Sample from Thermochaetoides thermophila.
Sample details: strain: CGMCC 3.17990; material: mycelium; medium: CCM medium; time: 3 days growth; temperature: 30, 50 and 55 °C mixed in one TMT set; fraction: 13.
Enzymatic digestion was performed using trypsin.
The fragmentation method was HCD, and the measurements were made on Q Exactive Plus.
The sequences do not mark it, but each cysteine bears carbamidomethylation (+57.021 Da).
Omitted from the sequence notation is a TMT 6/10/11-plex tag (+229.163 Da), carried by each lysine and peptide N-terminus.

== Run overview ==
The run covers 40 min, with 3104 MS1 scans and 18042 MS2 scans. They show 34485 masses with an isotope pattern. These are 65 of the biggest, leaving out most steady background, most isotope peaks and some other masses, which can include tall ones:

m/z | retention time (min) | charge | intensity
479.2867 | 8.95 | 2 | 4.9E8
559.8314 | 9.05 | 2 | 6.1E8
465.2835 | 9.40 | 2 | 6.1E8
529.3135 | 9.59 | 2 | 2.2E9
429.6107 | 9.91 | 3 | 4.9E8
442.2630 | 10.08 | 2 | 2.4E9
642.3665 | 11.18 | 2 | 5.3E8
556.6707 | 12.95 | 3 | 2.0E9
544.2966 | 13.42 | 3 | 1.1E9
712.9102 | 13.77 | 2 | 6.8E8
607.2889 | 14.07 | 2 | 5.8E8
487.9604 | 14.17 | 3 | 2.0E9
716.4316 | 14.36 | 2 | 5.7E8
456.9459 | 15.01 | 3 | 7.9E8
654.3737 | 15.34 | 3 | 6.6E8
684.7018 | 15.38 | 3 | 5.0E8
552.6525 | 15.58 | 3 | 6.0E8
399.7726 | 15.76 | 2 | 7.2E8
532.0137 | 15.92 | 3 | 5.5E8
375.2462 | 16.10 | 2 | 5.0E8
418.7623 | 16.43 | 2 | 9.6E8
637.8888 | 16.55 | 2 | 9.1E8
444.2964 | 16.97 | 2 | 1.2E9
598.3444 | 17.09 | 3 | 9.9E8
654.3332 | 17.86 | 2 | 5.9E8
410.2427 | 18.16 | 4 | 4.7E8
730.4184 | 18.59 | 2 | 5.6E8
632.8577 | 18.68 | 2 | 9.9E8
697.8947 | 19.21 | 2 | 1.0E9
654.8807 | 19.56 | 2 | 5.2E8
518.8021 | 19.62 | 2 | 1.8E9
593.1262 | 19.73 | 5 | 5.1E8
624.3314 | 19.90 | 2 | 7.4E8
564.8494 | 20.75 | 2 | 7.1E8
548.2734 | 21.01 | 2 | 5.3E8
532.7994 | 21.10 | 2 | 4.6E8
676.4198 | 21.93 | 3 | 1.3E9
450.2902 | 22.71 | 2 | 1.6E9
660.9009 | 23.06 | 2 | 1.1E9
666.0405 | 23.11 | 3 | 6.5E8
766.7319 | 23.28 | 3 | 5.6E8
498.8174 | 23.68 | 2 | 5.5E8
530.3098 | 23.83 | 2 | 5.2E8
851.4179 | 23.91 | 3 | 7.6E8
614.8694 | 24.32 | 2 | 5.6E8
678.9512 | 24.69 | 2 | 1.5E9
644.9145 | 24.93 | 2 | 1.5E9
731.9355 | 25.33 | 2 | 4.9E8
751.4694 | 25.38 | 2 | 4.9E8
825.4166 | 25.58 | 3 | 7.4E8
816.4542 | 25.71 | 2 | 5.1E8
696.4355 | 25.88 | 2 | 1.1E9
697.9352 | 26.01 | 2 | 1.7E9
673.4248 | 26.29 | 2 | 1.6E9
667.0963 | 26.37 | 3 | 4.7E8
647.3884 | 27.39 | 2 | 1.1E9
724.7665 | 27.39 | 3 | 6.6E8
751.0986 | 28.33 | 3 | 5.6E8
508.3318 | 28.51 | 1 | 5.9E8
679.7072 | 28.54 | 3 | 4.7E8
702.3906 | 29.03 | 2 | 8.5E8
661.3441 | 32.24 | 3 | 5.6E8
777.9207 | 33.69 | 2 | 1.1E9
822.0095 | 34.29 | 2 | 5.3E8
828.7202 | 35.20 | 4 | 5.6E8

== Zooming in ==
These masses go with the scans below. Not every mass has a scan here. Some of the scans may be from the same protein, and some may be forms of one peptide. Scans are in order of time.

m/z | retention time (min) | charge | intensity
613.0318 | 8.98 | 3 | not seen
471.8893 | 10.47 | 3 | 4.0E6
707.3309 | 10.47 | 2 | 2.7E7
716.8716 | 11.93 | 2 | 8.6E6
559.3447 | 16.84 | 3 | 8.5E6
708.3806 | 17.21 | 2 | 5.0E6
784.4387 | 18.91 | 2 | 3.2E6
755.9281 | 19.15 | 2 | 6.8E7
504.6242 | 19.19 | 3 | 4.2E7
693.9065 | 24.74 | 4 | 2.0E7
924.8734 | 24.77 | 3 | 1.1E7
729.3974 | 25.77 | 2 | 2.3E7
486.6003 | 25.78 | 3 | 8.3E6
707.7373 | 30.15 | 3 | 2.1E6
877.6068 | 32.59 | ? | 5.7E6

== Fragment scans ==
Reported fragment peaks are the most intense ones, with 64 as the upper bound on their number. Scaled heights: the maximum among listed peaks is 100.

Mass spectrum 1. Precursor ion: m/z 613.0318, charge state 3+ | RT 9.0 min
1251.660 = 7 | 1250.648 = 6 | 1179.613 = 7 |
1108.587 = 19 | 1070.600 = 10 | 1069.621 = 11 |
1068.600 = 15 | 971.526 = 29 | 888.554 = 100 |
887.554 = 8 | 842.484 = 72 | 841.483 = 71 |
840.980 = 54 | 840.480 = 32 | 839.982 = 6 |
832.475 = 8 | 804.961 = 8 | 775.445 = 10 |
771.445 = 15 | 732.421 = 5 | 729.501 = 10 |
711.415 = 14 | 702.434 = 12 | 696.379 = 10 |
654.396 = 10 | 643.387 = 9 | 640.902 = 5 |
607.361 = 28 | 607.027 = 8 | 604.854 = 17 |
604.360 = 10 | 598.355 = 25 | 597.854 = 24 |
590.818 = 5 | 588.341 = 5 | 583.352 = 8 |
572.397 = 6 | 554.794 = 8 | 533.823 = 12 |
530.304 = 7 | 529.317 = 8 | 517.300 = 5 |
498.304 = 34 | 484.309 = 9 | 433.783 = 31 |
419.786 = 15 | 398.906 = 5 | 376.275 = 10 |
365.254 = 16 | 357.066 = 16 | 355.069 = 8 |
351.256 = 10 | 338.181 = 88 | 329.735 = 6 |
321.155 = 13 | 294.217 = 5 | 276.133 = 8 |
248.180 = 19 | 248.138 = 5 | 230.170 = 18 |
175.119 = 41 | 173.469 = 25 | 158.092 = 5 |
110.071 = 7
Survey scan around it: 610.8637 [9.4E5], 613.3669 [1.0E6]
Top candidate: KAAHEAQINQIR, very high, 99%
Assignments: 175.119 -> y1+ | 530.304 -> y4+ | 643.387 -> y5+ | 771.445 -> y6+ | 842.484 -> y7+ | 971.526 -> y8+ | 1108.587 -> y9+ | 554.794 -> y9++ | 1179.613 -> y10+ | 1250.648 -> y11+ | 294.217 -> b1++ | 329.735 -> b2++ | 729.501 -> b3+ | 365.254 -> b3++ | 433.783 -> b4++ | 498.304 -> b5++ | 533.823 -> b6++ | 597.854 -> b7++ | 654.396 -> b8++ | 711.415 -> b9++ | 775.445 -> b10++ | 158.092 -> y1-NH3+ | 607.027 -> precursor-H2O+++ | 607.361 -> precursor-NH3+++ | 110.071 -> immonium H | 230.170 -> cleaved tag | 598.355 -> b7++ isotope | 1251.660 -> y11+ isotope

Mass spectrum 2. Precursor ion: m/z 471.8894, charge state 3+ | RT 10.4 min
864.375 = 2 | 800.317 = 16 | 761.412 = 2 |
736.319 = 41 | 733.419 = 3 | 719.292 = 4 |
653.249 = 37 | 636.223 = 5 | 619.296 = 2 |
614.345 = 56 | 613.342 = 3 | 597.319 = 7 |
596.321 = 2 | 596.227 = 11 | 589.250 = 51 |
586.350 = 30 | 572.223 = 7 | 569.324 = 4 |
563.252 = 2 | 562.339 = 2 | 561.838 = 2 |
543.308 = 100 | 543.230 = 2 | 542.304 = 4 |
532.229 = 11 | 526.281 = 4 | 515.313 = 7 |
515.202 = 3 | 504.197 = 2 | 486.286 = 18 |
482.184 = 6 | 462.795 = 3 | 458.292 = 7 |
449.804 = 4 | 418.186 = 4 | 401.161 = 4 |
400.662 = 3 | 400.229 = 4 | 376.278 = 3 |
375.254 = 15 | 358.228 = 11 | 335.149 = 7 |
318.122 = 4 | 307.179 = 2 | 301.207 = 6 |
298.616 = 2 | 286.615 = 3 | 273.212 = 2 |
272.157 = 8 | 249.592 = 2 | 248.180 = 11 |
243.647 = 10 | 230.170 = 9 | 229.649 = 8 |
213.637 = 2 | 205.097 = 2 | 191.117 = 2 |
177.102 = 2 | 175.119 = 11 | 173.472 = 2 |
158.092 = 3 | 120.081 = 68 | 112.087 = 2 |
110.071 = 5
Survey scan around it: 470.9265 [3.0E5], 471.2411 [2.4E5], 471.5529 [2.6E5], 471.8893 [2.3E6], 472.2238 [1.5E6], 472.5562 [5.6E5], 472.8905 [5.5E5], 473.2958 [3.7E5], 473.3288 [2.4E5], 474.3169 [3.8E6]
Top candidate: AGQGAFGNM[Oxidation]CR, very high, 99%
Assignments: 175.119 -> y1+ | 335.149 -> y2+ | 482.184 -> y3+ | 596.227 -> y4+ | 298.616 -> y4++ | 653.249 -> y5+ | 800.317 -> y6+ | 400.662 -> y6++ | 301.207 -> b1+ | 358.228 -> b2+ | 486.286 -> b3+ | 543.308 -> b4+ | 614.345 -> b5+ | 761.412 -> b6+ | 158.092 -> y1-NH3+ | 318.122 -> y2-NH3+ | 418.186 -> y3-CH4SO+ | 532.229 -> y4-CH4SO+ | 589.250 -> y5-CH4SO+ | 636.223 -> y5-NH3+ | 736.319 -> y6-CH4SO+ | 864.375 -> y8-CH4SO+ | 526.281 -> b4-NH3+ | 597.319 -> b5-NH3+ | 273.212 -> a1+ | 458.292 -> a3+ | 515.313 -> a4+ | 586.350 -> a5+ | 733.419 -> a6+ | 177.102 -> FG-CO internal | 205.097 -> FG internal | 112.087 -> immonium R-NH3 | 120.081 -> immonium F | 230.170 -> cleaved tag

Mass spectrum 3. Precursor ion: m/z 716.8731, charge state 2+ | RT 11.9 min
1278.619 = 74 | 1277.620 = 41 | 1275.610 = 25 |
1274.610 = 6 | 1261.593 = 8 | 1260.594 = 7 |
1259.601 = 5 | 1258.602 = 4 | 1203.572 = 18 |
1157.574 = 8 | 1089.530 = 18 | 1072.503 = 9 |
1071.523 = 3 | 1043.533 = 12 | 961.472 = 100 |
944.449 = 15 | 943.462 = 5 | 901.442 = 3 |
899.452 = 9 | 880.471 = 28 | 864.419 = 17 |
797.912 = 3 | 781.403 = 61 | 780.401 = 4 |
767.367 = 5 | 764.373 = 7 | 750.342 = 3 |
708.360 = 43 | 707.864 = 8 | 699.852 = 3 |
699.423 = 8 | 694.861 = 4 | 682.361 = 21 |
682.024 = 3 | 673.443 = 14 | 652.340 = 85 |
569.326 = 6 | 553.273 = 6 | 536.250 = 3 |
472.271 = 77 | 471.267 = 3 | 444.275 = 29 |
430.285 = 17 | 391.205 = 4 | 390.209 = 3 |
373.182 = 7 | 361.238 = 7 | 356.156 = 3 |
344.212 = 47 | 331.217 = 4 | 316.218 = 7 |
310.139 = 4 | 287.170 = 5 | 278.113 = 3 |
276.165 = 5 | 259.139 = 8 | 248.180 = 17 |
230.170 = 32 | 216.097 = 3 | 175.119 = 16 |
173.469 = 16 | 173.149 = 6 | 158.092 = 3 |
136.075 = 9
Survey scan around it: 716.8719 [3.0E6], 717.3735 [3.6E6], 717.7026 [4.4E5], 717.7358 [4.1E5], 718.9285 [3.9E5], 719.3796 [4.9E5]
Top candidate: NQPPDVYNTR, very high, 99%
Assignments: 175.119 -> y1+ | 276.165 -> y2+ | 390.209 -> y3+ | 553.273 -> y4+ | 652.340 -> y5+ | 767.367 -> y6+ | 864.419 -> y7+ | 961.472 -> y8+ | 1089.530 -> y9+ | 344.212 -> b1+ | 472.271 -> b2+ | 569.326 -> b3+ | 781.403 -> b5+ | 880.471 -> b6+ | 1043.533 -> b7+ | 1157.574 -> b8+ | 158.092 -> y1-NH3+ | 259.139 -> y2-NH3+ | 373.182 -> y3-NH3+ | 536.250 -> y4-NH3+ | 750.342 -> y6-NH3+ | 943.462 -> y8-H2O+ | 944.449 -> y8-NH3+ | 1071.523 -> y9-H2O+ | 1072.503 -> y9-NH3+ | 764.373 -> b5-NH3+ | 316.218 -> a1+ | 444.275 -> a2+ | 707.864 -> precursor-H2O++ | 708.360 -> precursor-NH3++ | 216.097 -> NT internal | 278.113 -> YN internal | 310.139 -> PPD internal | 136.075 -> immonium Y | 230.170 -> cleaved tag

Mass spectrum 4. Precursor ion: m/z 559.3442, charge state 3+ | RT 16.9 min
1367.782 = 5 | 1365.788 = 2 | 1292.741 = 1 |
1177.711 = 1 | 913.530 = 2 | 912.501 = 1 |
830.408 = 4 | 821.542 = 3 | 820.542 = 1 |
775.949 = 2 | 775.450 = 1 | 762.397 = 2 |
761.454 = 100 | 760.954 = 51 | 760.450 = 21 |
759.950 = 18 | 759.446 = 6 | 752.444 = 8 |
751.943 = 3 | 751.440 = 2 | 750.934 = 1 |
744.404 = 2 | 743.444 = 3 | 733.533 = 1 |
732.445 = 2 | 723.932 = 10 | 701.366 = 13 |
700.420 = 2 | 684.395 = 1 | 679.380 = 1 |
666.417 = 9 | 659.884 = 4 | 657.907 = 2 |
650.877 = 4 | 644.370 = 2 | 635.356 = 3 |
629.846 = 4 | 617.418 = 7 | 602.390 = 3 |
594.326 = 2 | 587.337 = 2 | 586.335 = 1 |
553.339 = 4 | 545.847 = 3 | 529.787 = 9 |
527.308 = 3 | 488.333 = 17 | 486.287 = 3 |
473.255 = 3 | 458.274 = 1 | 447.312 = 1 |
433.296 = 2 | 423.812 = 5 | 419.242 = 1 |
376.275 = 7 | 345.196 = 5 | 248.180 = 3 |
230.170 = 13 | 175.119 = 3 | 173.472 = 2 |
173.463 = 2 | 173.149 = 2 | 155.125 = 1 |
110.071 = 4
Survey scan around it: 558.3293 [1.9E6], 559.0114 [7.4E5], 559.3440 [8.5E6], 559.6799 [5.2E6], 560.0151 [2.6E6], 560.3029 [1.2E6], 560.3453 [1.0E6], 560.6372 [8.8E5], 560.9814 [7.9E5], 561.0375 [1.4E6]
Top candidate: EARDELKK, high, 90%
Assignments: 376.275 -> y1+ | 733.533 -> y2+ | 423.812 -> y3++ | 488.333 -> y4++ | 545.847 -> y5++ | 650.877 -> b7++ | 553.339 -> precursor-H2O+++ | 230.170 -> cleaved tag

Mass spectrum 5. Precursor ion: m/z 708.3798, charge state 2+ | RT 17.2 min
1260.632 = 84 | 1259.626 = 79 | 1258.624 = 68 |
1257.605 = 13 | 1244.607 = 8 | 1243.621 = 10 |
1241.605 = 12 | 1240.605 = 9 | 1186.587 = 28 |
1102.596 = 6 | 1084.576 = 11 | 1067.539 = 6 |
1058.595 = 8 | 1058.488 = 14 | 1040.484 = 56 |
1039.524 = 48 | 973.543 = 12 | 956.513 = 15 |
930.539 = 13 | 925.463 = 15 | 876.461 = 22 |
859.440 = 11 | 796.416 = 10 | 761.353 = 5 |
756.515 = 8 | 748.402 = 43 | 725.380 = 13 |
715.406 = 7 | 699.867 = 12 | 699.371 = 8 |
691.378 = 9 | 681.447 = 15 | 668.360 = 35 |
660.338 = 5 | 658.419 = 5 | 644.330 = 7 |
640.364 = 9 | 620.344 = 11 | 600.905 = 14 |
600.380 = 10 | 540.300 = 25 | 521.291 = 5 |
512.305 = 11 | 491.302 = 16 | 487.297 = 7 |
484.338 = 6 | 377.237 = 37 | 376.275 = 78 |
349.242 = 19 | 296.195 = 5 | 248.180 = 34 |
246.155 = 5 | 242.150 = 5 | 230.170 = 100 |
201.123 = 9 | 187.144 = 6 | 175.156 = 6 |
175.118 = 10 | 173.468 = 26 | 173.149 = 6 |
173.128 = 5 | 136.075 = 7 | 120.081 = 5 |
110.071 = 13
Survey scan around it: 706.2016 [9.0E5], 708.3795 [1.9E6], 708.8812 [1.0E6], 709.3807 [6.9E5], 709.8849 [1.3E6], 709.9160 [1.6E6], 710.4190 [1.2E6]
Top candidate: FYQGAEDK, very high, 99%
Assignments: 376.275 -> y1+ | 491.302 -> y2+ | 620.344 -> y3+ | 691.378 -> y4+ | 748.402 -> y5+ | 876.461 -> y6+ | 1039.524 -> y7+ | 377.237 -> b1+ | 540.300 -> b2+ | 668.360 -> b3+ | 725.380 -> b4+ | 796.416 -> b5+ | 925.463 -> b6+ | 1040.484 -> b7+ | 859.440 -> y6-NH3+ | 349.242 -> a1+ | 512.305 -> a2+ | 640.364 -> a3+ | 699.371 -> precursor-H2O++ | 699.867 -> precursor-NH3++ | 120.081 -> immonium F | 136.075 -> immonium Y | 230.170 -> cleaved tag

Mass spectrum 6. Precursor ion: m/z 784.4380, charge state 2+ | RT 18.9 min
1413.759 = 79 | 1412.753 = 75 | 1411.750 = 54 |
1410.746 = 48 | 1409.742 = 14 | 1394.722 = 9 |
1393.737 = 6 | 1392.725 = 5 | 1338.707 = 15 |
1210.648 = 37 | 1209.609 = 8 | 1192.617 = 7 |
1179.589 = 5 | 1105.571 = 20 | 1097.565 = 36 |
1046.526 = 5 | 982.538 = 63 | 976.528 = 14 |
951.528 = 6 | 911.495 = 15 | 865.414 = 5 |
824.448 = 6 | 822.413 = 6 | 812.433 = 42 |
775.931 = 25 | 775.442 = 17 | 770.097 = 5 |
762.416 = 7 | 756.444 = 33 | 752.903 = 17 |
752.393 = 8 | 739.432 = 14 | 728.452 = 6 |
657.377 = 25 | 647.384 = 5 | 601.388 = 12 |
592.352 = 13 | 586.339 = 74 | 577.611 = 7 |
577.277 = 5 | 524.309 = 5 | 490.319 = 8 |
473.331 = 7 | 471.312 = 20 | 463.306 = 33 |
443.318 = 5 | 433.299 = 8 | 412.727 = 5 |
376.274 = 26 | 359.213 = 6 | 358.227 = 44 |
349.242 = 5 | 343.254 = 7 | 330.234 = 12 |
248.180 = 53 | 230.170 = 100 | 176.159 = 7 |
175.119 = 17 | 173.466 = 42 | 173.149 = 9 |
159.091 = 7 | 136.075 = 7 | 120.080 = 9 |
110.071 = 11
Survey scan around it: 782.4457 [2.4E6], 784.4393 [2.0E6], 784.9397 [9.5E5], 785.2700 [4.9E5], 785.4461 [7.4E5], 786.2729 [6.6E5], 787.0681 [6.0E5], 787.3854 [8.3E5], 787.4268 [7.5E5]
Top candidate: unassigned

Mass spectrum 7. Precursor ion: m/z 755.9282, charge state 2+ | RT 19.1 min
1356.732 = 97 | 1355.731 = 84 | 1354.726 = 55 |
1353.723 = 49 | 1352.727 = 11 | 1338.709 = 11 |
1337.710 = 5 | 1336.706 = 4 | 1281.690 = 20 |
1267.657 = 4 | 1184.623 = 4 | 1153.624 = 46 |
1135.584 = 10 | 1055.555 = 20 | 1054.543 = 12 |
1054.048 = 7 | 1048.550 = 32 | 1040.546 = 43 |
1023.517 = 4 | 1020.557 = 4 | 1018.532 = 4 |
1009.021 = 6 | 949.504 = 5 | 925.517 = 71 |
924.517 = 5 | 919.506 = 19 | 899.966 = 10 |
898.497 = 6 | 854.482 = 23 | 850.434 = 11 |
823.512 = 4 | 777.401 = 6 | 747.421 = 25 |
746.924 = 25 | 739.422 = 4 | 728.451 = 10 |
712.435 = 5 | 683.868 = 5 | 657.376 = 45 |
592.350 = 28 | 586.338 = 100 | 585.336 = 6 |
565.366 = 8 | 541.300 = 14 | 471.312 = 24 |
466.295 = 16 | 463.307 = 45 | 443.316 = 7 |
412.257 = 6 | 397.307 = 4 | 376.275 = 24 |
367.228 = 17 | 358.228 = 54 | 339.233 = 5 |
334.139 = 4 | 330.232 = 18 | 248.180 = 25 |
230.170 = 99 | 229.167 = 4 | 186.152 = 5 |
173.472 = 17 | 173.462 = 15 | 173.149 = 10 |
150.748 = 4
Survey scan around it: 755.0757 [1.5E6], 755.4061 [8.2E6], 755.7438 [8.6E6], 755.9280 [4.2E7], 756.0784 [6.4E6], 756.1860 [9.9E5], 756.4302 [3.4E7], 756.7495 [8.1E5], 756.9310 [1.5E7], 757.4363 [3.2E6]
Top candidate: QLDAVYESK, very high, 99%
Assignments: 376.275 -> y1+ | 463.307 -> y2+ | 592.350 -> y3+ | 854.482 -> y5+ | 925.517 -> y6+ | 1040.546 -> y7+ | 1153.624 -> y8+ | 358.228 -> b1+ | 471.312 -> b2+ | 586.338 -> b3+ | 657.376 -> b4+ | 919.506 -> b6+ | 1048.550 -> b7+ | 1135.584 -> b8+ | 1023.517 -> y7-NH3+ | 739.422 -> b5-NH3+ | 330.232 -> a1+ | 443.316 -> a2+ | 1020.557 -> a7+ | 746.924 -> precursor-H2O++ | 747.421 -> precursor-NH3++ | 230.170 -> cleaved tag

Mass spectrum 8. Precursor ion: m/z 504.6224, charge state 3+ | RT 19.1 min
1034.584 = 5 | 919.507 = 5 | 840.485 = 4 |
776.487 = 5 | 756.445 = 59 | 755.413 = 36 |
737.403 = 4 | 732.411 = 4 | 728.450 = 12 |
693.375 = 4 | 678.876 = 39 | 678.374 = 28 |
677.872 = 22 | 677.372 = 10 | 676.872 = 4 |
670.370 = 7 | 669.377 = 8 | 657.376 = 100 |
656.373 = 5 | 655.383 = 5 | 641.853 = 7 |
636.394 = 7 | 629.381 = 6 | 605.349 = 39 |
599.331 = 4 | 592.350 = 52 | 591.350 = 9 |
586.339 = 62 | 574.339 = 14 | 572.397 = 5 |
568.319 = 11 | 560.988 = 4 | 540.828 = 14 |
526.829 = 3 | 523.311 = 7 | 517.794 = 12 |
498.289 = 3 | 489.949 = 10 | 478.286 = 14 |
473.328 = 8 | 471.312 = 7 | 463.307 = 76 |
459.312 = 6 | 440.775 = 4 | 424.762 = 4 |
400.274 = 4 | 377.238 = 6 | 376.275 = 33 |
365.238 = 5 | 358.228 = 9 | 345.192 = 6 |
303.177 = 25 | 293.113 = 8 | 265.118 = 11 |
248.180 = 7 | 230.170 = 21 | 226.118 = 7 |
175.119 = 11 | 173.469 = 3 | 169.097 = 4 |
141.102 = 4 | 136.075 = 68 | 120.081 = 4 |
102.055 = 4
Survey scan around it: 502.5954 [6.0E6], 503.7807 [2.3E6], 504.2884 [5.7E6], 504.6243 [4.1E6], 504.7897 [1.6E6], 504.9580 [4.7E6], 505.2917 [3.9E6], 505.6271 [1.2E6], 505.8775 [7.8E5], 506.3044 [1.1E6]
Top candidate: QLDAVYESK as its M+1 isotope, very high, 99%
Assignments: 376.275 -> y1+ | 463.307 -> y2+ | 592.350 -> y3+ | 755.413 -> y4+ | 358.228 -> b1+ | 471.312 -> b2+ | 586.339 -> b3+ | 657.376 -> b4+ | 756.445 -> b5+ | 919.507 -> b6+ | 574.339 -> y3-H2O+ | 737.403 -> y4-H2O+ | 629.381 -> a4+ | 728.450 -> a5+ | 498.289 -> precursor-H2O+++ | 265.118 -> YE-CO internal | 293.113 -> YE internal | 102.055 -> immonium E | 136.075 -> immonium Y | 230.170 -> cleaved tag

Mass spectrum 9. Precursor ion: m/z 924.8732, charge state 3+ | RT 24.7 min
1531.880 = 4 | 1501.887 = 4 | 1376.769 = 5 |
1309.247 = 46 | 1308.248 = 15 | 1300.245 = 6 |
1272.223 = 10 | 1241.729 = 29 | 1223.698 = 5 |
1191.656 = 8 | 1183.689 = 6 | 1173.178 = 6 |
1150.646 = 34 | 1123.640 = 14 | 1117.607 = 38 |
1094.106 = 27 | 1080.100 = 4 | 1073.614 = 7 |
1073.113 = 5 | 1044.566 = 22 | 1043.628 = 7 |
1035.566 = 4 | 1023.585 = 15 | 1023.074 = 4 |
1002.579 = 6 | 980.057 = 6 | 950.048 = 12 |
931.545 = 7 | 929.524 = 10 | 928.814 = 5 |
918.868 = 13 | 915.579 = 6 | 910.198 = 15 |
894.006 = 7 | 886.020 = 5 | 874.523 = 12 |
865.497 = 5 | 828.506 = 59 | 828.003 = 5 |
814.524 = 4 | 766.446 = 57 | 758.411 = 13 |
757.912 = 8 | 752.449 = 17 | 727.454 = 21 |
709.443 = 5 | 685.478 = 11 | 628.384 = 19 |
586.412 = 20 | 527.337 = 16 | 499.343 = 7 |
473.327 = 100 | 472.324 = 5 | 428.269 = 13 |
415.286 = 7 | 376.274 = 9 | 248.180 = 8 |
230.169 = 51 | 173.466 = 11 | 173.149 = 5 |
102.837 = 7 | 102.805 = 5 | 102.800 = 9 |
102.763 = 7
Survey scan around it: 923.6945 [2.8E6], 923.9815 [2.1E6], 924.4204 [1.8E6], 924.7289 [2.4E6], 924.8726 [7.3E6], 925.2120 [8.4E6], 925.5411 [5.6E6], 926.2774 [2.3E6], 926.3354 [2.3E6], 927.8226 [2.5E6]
Top candidate: PTVTVFGADGKPTGATEVLPK, very high, 99%
Assignments: 376.274 -> y1+ | 473.327 -> y2+ | 586.412 -> y3+ | 685.478 -> y4+ | 814.524 -> y5+ | 1043.628 -> y8+ | 1241.729 -> y10+ | 828.506 -> y12++ | 886.020 -> y13++ | 950.048 -> y15++ | 1023.585 -> y16++ | 1073.113 -> y17++ | 1123.640 -> y18++ | 1173.178 -> y19++ | 1223.698 -> y20++ | 428.269 -> b2+ | 527.337 -> b3+ | 628.384 -> b4+ | 727.454 -> b5+ | 874.523 -> b6+ | 931.545 -> b7+ | 1002.579 -> b8+ | 1117.607 -> b9+ | 1531.880 -> b11+ | 766.446 -> b11++ | 865.497 -> b13++ | 894.006 -> b14++ | 929.524 -> b15++ | 980.057 -> b16++ | 1044.566 -> b17++ | 1094.106 -> b18++ | 1150.646 -> b19++ | 709.443 -> b5-H2O+ | 1035.566 -> b17-H2O++ | 499.343 -> a3+ | 918.868 -> precursor-H2O+++ | 415.286 -> GK internal | 230.169 -> cleaved tag | 1073.614 -> y17++ isotope

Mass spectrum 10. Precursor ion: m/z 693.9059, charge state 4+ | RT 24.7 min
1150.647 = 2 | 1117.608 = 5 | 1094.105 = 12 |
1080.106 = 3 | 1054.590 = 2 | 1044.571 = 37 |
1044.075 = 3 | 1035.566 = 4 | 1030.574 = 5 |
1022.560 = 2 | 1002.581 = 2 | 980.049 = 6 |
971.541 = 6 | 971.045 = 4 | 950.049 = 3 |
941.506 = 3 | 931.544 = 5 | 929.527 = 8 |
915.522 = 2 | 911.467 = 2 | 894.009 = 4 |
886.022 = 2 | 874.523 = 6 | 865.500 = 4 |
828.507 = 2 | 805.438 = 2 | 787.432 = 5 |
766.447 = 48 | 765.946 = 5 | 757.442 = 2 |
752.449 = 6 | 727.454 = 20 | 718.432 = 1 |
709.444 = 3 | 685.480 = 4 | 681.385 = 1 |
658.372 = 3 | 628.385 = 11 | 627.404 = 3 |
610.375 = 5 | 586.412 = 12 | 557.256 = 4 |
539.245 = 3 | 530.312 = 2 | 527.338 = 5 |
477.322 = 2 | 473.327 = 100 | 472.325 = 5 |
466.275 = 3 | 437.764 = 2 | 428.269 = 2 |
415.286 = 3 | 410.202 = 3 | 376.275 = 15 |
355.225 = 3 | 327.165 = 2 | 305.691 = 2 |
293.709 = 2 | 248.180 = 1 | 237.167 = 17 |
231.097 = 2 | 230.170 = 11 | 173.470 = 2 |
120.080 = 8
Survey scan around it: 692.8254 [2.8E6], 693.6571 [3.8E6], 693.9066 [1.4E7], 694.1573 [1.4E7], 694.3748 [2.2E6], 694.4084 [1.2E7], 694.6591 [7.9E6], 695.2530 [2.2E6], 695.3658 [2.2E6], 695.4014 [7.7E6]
The same neutral mass as scan 9, in a different charge state and at about the same time. Recurring here: scan 9's b19++, y1+, y2+, y3+, y4+, y12++, y13++ and y15++.
Top candidate: PTVTVFGADGKPTGATEVLPK, very high, 99%
Assignments: 376.275 -> y1+ | 473.327 -> y2+ | 237.167 -> y2++ | 586.412 -> y3+ | 293.709 -> y3++ | 685.480 -> y4+ | 828.507 -> y12++ | 886.022 -> y13++ | 950.049 -> y15++ | 428.269 -> b2+ | 527.338 -> b3+ | 628.385 -> b4+ | 727.454 -> b5+ | 874.523 -> b6+ | 931.544 -> b7+ | 1002.581 -> b8+ | 1117.608 -> b9+ | 766.447 -> b11++ | 865.500 -> b13++ | 894.009 -> b14++ | 929.527 -> b15++ | 980.049 -> b16++ | 1044.571 -> b17++ | 1094.105 -> b18++ | 1150.647 -> b19++ | 610.375 -> b4-H2O+ | 709.444 -> b5-H2O+ | 757.442 -> b11-H2O++ | 971.045 -> b16-H2O++ | 971.541 -> b16-NH3++ | 1035.566 -> b17-H2O++ | 231.097 -> TE internal | 327.165 -> PTGA internal | 415.286 -> GK internal | 530.312 -> DGK internal | 557.256 -> PTGATE internal | 120.080 -> immonium F | 230.170 -> cleaved tag

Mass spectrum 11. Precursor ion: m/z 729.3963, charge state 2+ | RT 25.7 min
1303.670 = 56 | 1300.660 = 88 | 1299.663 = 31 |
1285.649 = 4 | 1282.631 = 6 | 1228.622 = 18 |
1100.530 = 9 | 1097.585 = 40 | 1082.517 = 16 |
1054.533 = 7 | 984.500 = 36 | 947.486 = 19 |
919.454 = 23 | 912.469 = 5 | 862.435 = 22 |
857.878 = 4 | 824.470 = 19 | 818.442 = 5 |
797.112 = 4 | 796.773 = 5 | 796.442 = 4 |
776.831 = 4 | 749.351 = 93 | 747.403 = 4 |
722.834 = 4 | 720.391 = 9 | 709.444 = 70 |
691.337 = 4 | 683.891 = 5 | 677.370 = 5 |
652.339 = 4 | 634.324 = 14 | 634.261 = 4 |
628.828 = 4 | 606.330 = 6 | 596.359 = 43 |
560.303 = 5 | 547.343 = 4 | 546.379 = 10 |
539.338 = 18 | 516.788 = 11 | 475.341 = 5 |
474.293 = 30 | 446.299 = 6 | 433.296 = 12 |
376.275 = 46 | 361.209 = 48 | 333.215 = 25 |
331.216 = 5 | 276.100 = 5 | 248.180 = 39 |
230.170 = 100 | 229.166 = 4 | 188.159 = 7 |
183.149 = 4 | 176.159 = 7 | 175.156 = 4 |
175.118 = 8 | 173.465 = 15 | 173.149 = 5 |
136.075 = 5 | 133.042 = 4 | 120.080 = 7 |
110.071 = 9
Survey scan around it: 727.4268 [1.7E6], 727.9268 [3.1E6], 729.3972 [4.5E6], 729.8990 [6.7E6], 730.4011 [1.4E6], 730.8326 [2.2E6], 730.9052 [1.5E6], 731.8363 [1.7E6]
Top candidate: MLCDLGYK, very high, 99%
Assignments: 376.275 -> y1+ | 539.338 -> y2+ | 596.359 -> y3+ | 709.444 -> y4+ | 824.470 -> y5+ | 984.500 -> y6+ | 1097.585 -> y7+ | 361.209 -> b1+ | 474.293 -> b2+ | 634.324 -> b3+ | 749.351 -> b4+ | 862.435 -> b5+ | 919.454 -> b6+ | 1082.517 -> b7+ | 333.215 -> a1+ | 446.299 -> a2+ | 606.330 -> a3+ | 720.391 -> precursor-H2O++ | 133.042 -> immonium C(cam) | 136.075 -> immonium Y | 230.170 -> cleaved tag

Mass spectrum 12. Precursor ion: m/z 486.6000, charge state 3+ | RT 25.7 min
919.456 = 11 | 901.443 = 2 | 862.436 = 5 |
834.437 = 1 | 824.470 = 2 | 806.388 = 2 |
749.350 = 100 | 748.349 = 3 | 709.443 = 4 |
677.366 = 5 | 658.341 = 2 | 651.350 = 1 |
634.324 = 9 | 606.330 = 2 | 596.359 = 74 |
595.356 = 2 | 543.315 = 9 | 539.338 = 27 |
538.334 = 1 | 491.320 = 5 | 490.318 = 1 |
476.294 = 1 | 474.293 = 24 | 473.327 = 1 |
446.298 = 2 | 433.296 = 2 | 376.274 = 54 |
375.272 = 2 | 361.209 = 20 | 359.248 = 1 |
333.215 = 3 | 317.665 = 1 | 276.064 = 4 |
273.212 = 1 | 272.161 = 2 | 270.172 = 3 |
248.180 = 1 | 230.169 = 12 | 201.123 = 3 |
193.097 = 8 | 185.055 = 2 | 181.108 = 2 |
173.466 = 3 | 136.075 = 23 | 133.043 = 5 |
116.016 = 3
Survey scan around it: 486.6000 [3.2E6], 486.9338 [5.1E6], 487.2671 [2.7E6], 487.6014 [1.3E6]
The same neutral mass as scan 11, in a different charge state and at about the same time. The peaks in common include that scan's b4+, b5+, b6+, y1+, y2+, y3+, y4+ and y5+.
Top candidate: MLCDLGYK, very high, 99%
Assignments: 376.274 -> y1+ | 539.338 -> y2+ | 270.172 -> y2++ | 596.359 -> y3+ | 709.443 -> y4+ | 824.470 -> y5+ | 361.209 -> b1+ | 474.293 -> b2+ | 634.324 -> b3+ | 749.350 -> b4+ | 862.436 -> b5+ | 919.456 -> b6+ | 359.248 -> y1-NH3+ | 901.443 -> b6-H2O+ | 333.215 -> a1+ | 446.298 -> a2+ | 606.330 -> a3+ | 834.437 -> a5+ | 276.064 -> CD internal | 133.043 -> immonium C(cam) | 136.075 -> immonium Y | 230.169 -> cleaved tag

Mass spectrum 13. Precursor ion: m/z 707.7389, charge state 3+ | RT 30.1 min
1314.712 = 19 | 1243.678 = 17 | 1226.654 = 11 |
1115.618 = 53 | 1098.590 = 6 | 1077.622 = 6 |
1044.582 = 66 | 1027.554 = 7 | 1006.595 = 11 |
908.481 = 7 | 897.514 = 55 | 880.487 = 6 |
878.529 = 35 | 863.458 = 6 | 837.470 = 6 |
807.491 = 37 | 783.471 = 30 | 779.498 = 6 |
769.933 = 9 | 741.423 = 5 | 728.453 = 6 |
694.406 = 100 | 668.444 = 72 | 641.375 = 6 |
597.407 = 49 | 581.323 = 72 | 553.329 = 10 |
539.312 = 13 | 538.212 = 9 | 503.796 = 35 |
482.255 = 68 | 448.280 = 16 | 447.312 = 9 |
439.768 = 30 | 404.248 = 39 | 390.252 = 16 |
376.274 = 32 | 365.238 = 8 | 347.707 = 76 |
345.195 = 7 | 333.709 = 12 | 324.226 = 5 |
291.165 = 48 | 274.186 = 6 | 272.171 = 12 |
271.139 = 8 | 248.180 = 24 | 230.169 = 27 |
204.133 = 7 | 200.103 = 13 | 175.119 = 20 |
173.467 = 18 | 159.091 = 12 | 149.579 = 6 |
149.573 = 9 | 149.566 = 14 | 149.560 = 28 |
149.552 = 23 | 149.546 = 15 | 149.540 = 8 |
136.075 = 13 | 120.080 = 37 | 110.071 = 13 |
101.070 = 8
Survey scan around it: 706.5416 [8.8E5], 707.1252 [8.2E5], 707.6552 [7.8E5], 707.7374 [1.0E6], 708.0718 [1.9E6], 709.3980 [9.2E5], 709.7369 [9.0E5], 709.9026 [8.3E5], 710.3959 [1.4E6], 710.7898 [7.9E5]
Top candidate: DHVLIAQAFNDAPLLVR, very high, 99%
Assignments: 175.119 -> y1+ | 274.186 -> y2+ | 597.407 -> y5+ | 668.444 -> y6+ | 783.471 -> y7+ | 897.514 -> y8+ | 1044.582 -> y9+ | 1115.618 -> y10+ | 1243.678 -> y11+ | 1314.712 -> y12+ | 345.195 -> b1+ | 482.255 -> b2+ | 581.323 -> b3+ | 291.165 -> b3++ | 694.406 -> b4+ | 347.707 -> b4++ | 807.491 -> b5+ | 404.248 -> b5++ | 878.529 -> b6+ | 439.768 -> b6++ | 503.796 -> b7++ | 1077.622 -> b8+ | 539.312 -> b8++ | 880.487 -> y8-NH3+ | 1027.554 -> y9-NH3+ | 1098.590 -> y10-NH3+ | 1226.654 -> y11-NH3+ | 553.329 -> a3+ | 779.498 -> a5+ | 200.103 -> AQ internal | 271.139 -> AQA internal | 324.226 -> PLL internal | 101.070 -> immonium Q | 110.071 -> immonium H | 120.080 -> immonium F | 230.169 -> cleaved tag

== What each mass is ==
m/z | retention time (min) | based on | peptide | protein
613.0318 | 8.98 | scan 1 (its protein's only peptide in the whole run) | KAAHEAQINQIR | Condensin complex subunit 2 (G0SBJ6) (rests on one peptide)
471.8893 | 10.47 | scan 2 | AGQGAFGNM[Oxidation]CR | 60S ribosomal protein L4-like protein (G0SFC3)
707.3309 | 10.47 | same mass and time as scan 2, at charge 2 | AGQGAFGNM[Oxidation]CR | 60S ribosomal protein L4-like protein (G0SFC3)
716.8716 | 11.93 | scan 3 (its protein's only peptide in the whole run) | NQPPDVYNTR | Putative FAD binding protein (G0RZR1) (rests on one peptide)
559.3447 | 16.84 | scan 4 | EARDELKK | rRNA methyltransferase 2, mitochondrial (G0S9B4)
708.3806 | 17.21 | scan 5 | FYQGAEDK | rRNA methyltransferase 2, mitochondrial (G0S9B4)
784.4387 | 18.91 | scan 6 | unassigned | -
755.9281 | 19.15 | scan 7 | QLDAVYESK | 60S ribosomal protein L4-like protein (G0SFC3)
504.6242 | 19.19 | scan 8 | QLDAVYESK as its M+1 isotope | 60S ribosomal protein L4-like protein (G0SFC3)
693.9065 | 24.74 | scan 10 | PTVTVFGADGKPTGATEVLPK | 60S ribosomal protein L4-like protein (G0SFC3)
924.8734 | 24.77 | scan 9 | PTVTVFGADGKPTGATEVLPK | 60S ribosomal protein L4-like protein (G0SFC3)
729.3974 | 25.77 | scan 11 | MLCDLGYK | 2-isopropylmalate synthase (G0S142)
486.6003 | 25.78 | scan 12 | MLCDLGYK | 2-isopropylmalate synthase (G0S142)
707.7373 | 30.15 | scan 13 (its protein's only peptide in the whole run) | DHVLIAQAFNDAPLLVR | C2H2-type domain-containing protein (G0SAQ4) (rests on one peptide)
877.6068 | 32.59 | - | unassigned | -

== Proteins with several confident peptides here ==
- Scans 2, 7, 8, 9 and 10: 3 peptides of 60S ribosomal protein L4-like protein (CTHT_0061540, G0SFC3, Chaetomium thermophilum). These scans cover residues 5-25, 86-96 and 264-272 of its 365 residues.
- Scans 4 and 5: 2 peptides of rRNA methyltransferase 2, mitochondrial (CTHT_0045220, G0S9B4, Chaetomium thermophilum). These scans cover residues 314-321 and 948-955 of its 1006 residues.